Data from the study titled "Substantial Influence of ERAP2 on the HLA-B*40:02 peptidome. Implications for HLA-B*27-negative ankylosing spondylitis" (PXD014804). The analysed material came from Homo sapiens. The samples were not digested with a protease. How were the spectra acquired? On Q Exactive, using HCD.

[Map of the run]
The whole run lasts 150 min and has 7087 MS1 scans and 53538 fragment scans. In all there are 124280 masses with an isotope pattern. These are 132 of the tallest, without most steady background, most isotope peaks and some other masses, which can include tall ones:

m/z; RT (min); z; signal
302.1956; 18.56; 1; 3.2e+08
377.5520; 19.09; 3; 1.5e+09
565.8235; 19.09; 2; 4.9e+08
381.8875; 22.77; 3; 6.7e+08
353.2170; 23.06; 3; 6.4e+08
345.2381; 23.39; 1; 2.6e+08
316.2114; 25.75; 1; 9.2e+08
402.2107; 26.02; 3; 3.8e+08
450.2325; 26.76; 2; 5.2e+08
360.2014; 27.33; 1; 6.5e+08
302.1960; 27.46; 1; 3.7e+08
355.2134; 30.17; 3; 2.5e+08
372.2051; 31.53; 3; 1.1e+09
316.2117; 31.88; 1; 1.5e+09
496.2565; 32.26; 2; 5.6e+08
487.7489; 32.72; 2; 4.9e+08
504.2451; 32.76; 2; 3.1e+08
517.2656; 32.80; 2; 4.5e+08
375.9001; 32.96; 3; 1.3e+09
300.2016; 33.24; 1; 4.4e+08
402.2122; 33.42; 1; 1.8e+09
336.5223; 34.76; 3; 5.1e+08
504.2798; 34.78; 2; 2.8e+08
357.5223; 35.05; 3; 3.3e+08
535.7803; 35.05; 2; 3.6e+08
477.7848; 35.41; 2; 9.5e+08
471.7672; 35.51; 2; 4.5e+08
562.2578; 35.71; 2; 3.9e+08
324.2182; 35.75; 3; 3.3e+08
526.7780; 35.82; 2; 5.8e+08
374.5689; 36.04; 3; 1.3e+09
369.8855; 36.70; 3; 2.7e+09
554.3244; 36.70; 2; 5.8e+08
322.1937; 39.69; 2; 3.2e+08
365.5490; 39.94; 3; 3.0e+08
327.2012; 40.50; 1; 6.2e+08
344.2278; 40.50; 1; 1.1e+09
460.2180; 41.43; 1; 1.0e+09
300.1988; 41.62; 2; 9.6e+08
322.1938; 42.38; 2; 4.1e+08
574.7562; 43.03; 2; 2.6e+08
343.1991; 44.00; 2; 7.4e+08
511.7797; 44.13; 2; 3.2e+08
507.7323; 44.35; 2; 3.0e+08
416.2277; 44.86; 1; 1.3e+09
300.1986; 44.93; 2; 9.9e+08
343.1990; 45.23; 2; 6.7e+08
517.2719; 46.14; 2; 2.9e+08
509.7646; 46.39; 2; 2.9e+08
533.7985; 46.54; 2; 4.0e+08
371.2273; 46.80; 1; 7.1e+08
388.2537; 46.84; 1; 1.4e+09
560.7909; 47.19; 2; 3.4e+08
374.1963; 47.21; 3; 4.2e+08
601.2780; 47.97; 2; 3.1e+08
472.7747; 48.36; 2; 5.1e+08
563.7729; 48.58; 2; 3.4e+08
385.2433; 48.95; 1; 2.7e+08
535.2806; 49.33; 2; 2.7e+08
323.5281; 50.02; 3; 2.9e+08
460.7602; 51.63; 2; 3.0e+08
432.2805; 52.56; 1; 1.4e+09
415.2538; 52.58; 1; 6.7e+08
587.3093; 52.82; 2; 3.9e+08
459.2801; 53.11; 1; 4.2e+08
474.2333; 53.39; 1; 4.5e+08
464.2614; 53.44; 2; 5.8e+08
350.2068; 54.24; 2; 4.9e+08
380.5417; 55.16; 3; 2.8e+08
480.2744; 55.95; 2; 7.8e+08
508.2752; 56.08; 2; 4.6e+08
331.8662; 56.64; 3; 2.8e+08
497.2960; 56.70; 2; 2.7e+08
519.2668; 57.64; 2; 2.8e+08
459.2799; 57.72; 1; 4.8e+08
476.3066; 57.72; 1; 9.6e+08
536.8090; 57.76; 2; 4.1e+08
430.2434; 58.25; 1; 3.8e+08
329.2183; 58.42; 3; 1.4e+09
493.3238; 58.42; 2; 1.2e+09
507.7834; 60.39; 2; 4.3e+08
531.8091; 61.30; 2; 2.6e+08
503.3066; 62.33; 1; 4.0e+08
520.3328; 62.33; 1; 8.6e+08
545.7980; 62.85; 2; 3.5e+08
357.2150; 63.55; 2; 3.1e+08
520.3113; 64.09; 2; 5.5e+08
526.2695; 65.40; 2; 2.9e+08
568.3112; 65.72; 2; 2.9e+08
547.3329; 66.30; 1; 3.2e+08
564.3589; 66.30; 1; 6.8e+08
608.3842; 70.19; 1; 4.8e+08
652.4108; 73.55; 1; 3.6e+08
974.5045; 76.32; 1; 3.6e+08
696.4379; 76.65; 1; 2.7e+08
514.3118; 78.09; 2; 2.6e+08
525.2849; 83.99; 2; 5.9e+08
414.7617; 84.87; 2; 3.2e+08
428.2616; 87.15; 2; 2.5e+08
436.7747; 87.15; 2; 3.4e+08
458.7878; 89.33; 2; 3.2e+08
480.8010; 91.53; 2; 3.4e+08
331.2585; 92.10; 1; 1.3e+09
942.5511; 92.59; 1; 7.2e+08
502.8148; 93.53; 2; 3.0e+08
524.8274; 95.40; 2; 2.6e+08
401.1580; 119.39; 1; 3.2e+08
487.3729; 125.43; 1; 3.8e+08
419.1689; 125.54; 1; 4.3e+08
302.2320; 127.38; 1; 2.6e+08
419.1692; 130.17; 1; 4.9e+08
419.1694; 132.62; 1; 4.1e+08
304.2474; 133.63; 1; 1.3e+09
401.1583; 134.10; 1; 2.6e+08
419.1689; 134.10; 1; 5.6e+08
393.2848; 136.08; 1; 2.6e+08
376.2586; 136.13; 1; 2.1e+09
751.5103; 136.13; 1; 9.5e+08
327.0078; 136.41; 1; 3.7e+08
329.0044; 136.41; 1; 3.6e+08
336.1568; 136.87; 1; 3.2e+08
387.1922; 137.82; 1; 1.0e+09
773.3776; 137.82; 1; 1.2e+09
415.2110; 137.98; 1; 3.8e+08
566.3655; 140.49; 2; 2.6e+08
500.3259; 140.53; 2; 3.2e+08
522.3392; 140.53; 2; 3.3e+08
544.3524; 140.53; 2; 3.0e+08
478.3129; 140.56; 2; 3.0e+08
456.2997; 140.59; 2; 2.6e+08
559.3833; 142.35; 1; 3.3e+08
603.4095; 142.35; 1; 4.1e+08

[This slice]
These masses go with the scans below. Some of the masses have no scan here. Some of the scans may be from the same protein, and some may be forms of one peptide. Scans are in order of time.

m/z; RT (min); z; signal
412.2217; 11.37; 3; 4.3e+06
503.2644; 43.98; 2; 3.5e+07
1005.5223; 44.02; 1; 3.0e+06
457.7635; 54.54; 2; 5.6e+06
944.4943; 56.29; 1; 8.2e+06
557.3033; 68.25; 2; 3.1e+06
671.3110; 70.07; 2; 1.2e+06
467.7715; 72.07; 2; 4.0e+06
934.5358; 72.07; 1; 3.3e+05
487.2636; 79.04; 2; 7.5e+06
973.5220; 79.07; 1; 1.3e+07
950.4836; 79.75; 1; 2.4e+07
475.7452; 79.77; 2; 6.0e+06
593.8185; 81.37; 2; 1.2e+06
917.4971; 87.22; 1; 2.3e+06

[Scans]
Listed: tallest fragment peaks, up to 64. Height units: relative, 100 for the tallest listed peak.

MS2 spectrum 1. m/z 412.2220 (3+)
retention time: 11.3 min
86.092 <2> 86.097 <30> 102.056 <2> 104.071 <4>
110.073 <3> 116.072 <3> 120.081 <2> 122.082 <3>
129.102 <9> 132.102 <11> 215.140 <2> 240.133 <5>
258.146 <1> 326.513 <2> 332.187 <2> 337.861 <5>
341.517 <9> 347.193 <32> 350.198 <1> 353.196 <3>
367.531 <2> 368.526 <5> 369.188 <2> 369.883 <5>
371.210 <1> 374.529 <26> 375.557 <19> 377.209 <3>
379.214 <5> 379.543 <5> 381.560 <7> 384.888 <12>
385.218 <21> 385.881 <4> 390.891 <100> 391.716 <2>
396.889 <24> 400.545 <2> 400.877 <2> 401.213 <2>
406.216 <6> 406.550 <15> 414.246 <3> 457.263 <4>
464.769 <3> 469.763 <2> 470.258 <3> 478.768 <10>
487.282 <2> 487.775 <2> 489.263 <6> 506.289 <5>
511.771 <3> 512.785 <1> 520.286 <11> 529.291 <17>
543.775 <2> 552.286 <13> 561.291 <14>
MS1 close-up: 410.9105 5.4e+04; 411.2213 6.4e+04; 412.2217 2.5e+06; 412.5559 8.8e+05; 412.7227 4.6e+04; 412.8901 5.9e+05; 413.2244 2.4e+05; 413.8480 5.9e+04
ID: KERREKEM(ox)L [good]
Annotation: immonium L/I = 86.097 | immonium E = 102.056 | y1 = 132.102 | y2-CH4SO = 215.140 | b2-H2O = 240.133 | b2 = 258.146 | y7^3+ = 326.513 | b5^2+ = 350.198 | parent-CH4SO^3+ = 390.891 | parent-H2O^3+ = 406.216 | parent-NH3^3+ = 406.550 | b3 = 414.246 | y7-CH4SO^2+ = 457.263 | b7-H2O^2+ = 469.763 | b7-NH3^2+ = 470.258 | b7^2+ = 478.768 | y7^2+ = 489.263 | b8-NH3^2+ = 543.775 | b8^2+ = 552.286

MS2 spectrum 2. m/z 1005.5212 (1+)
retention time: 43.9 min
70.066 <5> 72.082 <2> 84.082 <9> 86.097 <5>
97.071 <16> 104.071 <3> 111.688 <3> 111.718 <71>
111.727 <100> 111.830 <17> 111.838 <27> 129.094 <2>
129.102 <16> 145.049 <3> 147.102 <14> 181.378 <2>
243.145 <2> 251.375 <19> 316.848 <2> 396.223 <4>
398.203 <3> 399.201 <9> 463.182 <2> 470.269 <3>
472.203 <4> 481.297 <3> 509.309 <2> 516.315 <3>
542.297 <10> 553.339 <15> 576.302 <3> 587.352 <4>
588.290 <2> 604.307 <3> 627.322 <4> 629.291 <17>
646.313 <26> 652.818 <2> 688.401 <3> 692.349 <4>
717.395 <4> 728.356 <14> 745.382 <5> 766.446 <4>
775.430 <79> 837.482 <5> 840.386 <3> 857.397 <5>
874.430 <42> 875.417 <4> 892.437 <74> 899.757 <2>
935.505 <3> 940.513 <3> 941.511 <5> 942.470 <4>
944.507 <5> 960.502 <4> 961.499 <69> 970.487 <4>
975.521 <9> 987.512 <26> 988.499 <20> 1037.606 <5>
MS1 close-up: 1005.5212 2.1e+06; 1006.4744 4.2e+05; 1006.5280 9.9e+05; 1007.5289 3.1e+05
ID: TESTARVEL [firm]
Annotation: immonium V = 72.082 | immonium L/I = 86.097 | b5-H2O = 472.203 | y4 = 516.315 | y5 = 587.352 | b6-NH3 = 629.291 | b6 = 646.313 | y6 = 688.401 | a7 = 717.395 | b7-NH3 = 728.356 | b7 = 745.382 | y7 = 775.430 | b8-NH3 = 857.397 | b8 = 874.430 | parent-H2O = 987.512 | parent-NH3 = 988.499

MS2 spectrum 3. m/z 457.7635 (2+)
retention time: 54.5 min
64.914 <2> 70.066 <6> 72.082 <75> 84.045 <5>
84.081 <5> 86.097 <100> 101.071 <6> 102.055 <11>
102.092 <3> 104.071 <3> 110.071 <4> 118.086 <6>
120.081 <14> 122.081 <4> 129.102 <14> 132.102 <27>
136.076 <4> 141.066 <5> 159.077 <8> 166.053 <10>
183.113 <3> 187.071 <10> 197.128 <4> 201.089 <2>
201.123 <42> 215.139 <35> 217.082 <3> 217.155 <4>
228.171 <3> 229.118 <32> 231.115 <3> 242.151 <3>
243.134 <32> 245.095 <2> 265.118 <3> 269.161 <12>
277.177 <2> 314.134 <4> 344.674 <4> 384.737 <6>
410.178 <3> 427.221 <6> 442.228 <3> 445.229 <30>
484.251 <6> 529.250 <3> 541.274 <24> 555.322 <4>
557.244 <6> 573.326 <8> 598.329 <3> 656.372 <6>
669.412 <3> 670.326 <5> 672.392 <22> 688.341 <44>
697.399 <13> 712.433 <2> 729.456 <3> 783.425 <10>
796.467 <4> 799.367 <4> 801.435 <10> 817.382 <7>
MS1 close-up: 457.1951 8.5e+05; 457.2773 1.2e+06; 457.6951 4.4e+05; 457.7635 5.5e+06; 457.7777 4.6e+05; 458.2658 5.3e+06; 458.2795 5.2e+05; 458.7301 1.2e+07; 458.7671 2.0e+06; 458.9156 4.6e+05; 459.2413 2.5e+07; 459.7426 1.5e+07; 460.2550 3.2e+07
ID: LEVKPSEL [firm]
Annotation: immonium P = 70.066 | immonium V = 72.082 | immonium E-H2O = 84.045 | immonium K-NH3 = 84.081 | immonium L/I = 86.097 | immonium E = 102.055 | y1 = 132.102 | internal EV-CO = 201.123 | a2 = 215.139 | internal SE = 217.082 | internal VK = 228.171 | internal EV = 229.118 | b2 = 243.134 | internal PSE = 314.134 | y4-H2O = 427.221 | internal KPSE = 442.228 | y4 = 445.229 | y5 = 573.326 | y6 = 672.392 | b7 = 783.425 | y7 = 801.435

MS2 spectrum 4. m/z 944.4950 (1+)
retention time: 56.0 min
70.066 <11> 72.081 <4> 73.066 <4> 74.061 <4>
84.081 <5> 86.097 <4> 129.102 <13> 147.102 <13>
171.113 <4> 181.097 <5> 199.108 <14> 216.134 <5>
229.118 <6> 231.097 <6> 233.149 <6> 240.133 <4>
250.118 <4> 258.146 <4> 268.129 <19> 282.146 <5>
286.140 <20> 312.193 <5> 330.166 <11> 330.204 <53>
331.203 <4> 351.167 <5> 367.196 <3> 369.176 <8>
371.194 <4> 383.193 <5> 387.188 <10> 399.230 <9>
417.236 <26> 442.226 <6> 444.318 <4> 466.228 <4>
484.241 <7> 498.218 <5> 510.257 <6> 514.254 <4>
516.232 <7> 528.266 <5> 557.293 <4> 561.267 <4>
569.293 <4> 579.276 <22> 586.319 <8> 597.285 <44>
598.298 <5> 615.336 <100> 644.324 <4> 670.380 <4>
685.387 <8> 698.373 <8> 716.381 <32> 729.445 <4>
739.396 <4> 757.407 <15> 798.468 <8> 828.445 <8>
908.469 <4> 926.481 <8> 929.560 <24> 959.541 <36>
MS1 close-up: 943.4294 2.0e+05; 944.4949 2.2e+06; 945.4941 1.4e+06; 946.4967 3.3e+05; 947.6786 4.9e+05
ID: VETPTSPTL [firm]
Annotation: immonium P = 70.066 | immonium V = 72.081 | immonium T = 74.061 | immonium L/I = 86.097 | internal TP-CO = 171.113 | internal TP-H2O = 181.097 | internal TP = 199.108 | b2 = 229.118 | internal ET = 231.097 | y2 = 233.149 | internal PTS-H2O = 268.129 | internal PTS = 286.140 | y3-H2O = 312.193 | b3 = 330.166 | y3 = 330.204 | internal PTSP = 383.193 | internal TPTS = 387.188 | y4 = 417.236 | internal PTSPT = 484.241 | b5-H2O = 510.257 | b5 = 528.266 | b6-H2O = 597.285 | y6 = 615.336 | y7-H2O = 698.373 | y7 = 716.381 | parent-H2O = 926.481

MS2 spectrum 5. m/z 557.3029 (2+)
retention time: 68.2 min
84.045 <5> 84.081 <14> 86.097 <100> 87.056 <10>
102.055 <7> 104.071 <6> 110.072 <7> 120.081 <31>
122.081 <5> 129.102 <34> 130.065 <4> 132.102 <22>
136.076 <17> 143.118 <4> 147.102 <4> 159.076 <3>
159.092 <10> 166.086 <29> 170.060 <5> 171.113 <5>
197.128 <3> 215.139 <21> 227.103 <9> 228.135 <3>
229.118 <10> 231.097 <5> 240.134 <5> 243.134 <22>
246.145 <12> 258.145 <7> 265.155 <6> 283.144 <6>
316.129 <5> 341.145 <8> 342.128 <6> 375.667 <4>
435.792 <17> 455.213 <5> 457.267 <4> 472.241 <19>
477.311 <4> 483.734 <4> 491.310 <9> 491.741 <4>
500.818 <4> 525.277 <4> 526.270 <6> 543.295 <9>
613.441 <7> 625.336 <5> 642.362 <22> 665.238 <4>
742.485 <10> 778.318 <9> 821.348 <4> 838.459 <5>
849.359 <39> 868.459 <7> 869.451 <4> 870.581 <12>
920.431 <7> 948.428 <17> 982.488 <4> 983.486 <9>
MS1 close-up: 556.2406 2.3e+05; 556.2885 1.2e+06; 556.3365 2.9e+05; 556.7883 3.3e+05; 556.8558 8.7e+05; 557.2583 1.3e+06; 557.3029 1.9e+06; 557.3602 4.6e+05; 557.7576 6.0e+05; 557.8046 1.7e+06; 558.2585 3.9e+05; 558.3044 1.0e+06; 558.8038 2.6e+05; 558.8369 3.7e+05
ID: WEKVVPENL [firm]
Annotation: immonium E-H2O = 84.045 | immonium K-NH3 = 84.081 | immonium L/I = 86.097 | immonium N = 87.056 | immonium E = 102.055 | y1 = 132.102 | immonium W = 159.092 | y2-H2O = 228.135 | y2-NH3 = 229.118 | y2 = 246.145 | b2 = 316.129 | internal PEN = 341.145 | y4-NH3 = 455.213 | y4 = 472.241 | b4-H2O = 525.277 | b4-NH3 = 526.270 | b4 = 543.295 | b5-NH3 = 625.336 | b5 = 642.362 | b7 = 868.459

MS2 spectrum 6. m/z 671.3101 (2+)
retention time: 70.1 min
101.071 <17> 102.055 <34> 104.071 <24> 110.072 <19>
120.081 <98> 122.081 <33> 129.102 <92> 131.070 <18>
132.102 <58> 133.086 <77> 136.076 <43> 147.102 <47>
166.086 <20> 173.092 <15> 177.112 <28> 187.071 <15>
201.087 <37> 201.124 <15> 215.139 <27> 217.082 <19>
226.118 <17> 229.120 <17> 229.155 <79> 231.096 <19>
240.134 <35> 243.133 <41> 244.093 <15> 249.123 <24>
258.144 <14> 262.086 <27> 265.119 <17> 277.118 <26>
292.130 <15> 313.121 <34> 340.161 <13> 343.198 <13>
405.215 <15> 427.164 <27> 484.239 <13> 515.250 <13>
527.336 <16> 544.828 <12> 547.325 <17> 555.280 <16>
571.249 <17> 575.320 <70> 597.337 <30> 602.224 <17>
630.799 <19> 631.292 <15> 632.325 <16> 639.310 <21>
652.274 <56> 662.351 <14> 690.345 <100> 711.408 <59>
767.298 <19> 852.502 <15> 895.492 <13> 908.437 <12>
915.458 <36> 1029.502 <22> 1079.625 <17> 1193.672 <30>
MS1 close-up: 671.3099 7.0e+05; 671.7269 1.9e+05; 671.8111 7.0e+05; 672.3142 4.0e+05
ID: KEFGIDPQNM(ox)F [firm]
Annotation: immonium Q = 101.071 | immonium E = 102.055 | immonium F = 120.081 | y1 = 166.086 | b2-H2O = 240.134 | y2-CH4SO = 249.123 | b2 = 258.144 | y2 = 313.121 | internal PQN = 340.161 | b3 = 405.215 | y3 = 427.164 | b9^2+ = 515.250 | a5 = 547.325 | b5 = 575.320 | parent-CH4SO^2+ = 639.310 | y5 = 652.274 | a6 = 662.351 | b6 = 690.345 | y6 = 767.298 | b8 = 915.458 | b9 = 1029.502

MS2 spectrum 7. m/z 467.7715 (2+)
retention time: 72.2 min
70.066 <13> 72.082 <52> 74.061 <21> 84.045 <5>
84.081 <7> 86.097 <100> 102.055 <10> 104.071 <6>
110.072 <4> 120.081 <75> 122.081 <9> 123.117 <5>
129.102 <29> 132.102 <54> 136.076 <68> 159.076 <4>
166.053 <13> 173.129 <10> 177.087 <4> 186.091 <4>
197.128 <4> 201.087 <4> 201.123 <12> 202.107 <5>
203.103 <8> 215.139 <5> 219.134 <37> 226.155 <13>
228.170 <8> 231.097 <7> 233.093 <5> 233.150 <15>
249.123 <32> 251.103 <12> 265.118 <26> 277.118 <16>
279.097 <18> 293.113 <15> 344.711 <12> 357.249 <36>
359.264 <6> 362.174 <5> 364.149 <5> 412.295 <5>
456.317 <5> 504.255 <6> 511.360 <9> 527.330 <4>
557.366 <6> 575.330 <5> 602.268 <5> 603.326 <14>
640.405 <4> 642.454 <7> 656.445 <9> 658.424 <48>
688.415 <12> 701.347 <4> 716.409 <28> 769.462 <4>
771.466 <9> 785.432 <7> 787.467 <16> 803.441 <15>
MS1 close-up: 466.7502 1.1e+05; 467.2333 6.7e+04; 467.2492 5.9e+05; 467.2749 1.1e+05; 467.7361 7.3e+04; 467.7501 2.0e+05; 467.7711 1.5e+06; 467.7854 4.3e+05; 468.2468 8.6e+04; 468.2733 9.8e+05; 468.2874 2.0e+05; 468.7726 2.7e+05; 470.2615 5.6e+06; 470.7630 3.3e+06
ID: FEARVISL [firm]
Annotation: immonium V = 72.082 | immonium E-H2O = 84.045 | immonium L/I = 86.097 | immonium E = 102.055 | immonium F = 120.081 | y1 = 132.102 | internal EA = 201.087 | y2-H2O = 201.123 | y2 = 219.134 | a2 = 249.123 | b2 = 277.118 | b4 = 504.255 | a5 = 575.330 | b5 = 603.326 | y6 = 658.424 | a6 = 688.415 | b6 = 716.409 | y7-H2O = 769.462 | b7-H2O = 785.432 | y7 = 787.467 | b7 = 803.441

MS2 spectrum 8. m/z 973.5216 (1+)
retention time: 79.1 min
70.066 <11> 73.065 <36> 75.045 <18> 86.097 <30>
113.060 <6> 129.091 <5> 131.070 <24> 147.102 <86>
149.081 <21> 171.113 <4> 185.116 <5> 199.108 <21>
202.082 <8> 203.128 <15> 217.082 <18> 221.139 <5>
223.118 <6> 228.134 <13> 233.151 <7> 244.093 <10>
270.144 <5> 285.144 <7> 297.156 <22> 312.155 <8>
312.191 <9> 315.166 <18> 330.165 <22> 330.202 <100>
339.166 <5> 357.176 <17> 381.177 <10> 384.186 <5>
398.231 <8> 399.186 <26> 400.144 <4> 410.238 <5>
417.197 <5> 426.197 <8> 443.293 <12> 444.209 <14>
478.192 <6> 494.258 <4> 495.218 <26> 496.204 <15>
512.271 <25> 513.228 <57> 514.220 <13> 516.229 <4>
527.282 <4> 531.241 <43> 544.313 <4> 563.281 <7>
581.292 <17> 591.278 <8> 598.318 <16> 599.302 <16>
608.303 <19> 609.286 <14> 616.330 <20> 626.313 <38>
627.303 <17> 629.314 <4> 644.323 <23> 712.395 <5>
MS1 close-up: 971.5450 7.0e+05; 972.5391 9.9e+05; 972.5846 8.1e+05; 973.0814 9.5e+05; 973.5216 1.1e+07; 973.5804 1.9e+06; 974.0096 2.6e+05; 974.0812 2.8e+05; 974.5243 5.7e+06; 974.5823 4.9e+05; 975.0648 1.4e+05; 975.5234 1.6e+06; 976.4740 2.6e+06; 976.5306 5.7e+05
ID: SEINSLPTI [firm]
Annotation: immonium P = 70.066 | immonium L/I = 86.097 | b2 = 217.082 | y2 = 233.151 | internal INS-H2O = 297.156 | y3-H2O = 312.191 | internal INS = 315.166 | b3 = 330.165 | y3 = 330.202 | internal EIN-H2O = 339.166 | internal EIN = 357.176 | b4-H2O = 426.197 | b4 = 444.209 | b5-H2O = 513.228 | b5-NH3 = 514.220 | b5 = 531.241 | a6 = 616.330 | b6-H2O = 626.313 | b6-NH3 = 627.303 | b6 = 644.323

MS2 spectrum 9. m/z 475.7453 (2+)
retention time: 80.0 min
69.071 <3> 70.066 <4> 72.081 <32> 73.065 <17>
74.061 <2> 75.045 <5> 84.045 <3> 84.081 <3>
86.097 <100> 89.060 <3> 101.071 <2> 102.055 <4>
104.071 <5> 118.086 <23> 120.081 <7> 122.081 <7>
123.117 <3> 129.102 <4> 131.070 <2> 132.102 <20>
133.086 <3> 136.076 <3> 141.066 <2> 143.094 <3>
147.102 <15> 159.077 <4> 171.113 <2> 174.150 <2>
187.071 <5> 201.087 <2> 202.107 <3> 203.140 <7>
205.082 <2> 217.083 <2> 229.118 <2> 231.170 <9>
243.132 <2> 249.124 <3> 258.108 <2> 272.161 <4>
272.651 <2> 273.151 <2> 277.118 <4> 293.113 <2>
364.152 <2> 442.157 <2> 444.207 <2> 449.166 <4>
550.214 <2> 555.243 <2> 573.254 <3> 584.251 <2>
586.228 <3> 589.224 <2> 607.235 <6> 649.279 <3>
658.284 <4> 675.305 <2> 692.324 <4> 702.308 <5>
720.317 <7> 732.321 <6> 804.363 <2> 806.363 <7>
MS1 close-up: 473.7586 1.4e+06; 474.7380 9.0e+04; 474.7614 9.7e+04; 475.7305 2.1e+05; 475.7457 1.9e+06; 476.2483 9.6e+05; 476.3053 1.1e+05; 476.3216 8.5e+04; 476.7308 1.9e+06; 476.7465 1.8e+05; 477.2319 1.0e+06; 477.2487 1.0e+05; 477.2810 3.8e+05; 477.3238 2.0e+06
ID: FEGDTGLIV [good]; FTDDQLLV [speculative]
More than one sequence is compatible with the scan.
Annotation, assuming the first: immonium V = 72.081 | immonium T = 74.061 | immonium E-H2O = 84.045 | immonium L/I = 86.097 | immonium E = 102.055 | y1 = 118.086 | immonium F = 120.081 | internal TG-H2O = 141.066 | internal TG = 159.077 | internal GL = 171.113 | internal EG = 187.071 | internal DT = 217.083 | y2 = 231.170 | a2 = 249.124 | internal TGL = 272.161 | b2 = 277.118 | b4 = 449.166 | b5 = 550.214 | b6-H2O = 589.224 | b6 = 607.235 | a7 = 692.324 | b7-H2O = 702.308 | b7 = 720.317

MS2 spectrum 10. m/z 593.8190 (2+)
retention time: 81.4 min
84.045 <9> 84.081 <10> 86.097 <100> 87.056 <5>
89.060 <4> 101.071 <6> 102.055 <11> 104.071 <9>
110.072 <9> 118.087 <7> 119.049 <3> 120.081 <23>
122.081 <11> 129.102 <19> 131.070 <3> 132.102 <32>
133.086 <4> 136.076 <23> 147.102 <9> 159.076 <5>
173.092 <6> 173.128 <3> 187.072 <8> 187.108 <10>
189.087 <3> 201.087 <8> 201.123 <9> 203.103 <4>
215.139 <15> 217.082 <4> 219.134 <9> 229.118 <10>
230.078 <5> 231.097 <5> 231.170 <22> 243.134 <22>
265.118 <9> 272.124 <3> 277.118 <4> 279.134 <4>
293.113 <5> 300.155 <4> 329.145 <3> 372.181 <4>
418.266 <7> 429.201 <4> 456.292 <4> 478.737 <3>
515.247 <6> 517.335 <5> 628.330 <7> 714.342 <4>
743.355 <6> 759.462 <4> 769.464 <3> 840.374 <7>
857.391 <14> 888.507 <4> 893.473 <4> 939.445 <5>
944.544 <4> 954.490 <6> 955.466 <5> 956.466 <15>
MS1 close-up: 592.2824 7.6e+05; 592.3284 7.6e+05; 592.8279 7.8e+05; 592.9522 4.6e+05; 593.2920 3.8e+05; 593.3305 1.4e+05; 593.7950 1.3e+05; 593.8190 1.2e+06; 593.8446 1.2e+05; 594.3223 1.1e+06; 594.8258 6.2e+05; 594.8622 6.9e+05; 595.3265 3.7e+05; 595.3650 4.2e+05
ID: IEASNIDNVVL [firm]
Annotation: immonium E-H2O = 84.045 | immonium L/I = 86.097 | immonium N = 87.056 | immonium E = 102.055 | y1 = 132.102 | internal AS = 159.076 | internal EA-CO = 173.092 | internal EA = 201.087 | internal ID-CO = 201.123 | a2 = 215.139 | internal ID = 229.118 | internal DN = 230.078 | y2 = 231.170 | b2 = 243.134 | internal DNV = 329.145 | b5 = 515.247 | b6 = 628.330 | b7 = 743.355 | b8-NH3 = 840.374 | b8 = 857.391 | b9-NH3 = 939.445 | b9 = 956.466

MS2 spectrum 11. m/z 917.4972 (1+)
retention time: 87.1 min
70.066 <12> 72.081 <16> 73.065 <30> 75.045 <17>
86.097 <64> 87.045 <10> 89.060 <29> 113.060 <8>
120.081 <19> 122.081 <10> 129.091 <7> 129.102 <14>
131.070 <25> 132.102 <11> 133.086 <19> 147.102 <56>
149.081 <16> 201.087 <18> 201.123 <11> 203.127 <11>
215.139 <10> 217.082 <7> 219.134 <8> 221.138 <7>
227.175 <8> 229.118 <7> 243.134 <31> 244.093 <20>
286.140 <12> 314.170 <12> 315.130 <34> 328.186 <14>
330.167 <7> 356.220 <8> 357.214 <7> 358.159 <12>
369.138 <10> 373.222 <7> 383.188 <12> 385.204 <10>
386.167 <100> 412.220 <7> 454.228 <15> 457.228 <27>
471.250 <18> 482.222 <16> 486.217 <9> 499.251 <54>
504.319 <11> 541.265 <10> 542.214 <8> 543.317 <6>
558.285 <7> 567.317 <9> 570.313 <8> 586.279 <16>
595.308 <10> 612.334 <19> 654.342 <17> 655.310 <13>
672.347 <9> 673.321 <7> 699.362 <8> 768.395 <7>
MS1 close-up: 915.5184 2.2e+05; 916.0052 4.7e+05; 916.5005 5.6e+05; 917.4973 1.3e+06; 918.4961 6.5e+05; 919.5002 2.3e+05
ID: NEAAILSSL [firm]
Annotation: immonium L/I = 86.097 | y1 = 132.102 | y2-H2O = 201.123 | y2 = 219.134 | b2 = 244.093 | b3 = 315.130 | b4-NH3 = 369.138 | b4 = 386.167 | b5-NH3 = 482.222 | b5 = 499.251 | b6-NH3 = 595.308 | b6 = 612.334 | b7 = 699.362 | b8-H2O = 768.395

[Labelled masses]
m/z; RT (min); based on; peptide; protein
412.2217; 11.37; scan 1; KERREKEM(ox)L; BAZ1B
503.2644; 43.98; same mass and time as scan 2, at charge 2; TESTARVEL; SUPT5H
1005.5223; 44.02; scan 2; TESTARVEL; SUPT5H
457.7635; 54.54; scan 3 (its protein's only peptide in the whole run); LEVKPSEL; RAD51C (rests on one peptide)
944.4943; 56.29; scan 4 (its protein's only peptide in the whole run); VETPTSPTL; PHF13 (rests on one peptide)
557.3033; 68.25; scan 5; WEKVVPENL; SRP72
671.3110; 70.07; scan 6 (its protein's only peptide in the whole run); KEFGIDPQNM(ox)F; GPI (rests on one peptide)
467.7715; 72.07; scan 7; FEARVISL; BAZ1B
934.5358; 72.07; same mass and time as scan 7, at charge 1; FEARVISL; BAZ1B
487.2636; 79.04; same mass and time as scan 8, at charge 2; SEINSLPTI; NOL10
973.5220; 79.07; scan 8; SEINSLPTI; NOL10
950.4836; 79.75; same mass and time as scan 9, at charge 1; FEGDTGLIV; SUPT5H
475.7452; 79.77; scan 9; FEGDTGLIV; SUPT5H
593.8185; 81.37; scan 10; IEASNIDNVVL; SUPT5H
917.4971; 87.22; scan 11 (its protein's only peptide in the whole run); NEAAILSSL; IPO11 (rests on one peptide)

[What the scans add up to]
- Scans 1 and 7: 2 peptides of Tyrosine-protein kinase BAZ1B (BAZ1B, Q9UIG0). These scans cover residues 563-571 and 1080-1087 of its 1483 residues.
- Scans 2, 9 and 10: 3 peptides of Transcription elongation factor SPT5 (SUPT5H, O00267). These scans cover residues 105-115, 485-493 and 728-736 of its 1087 residues.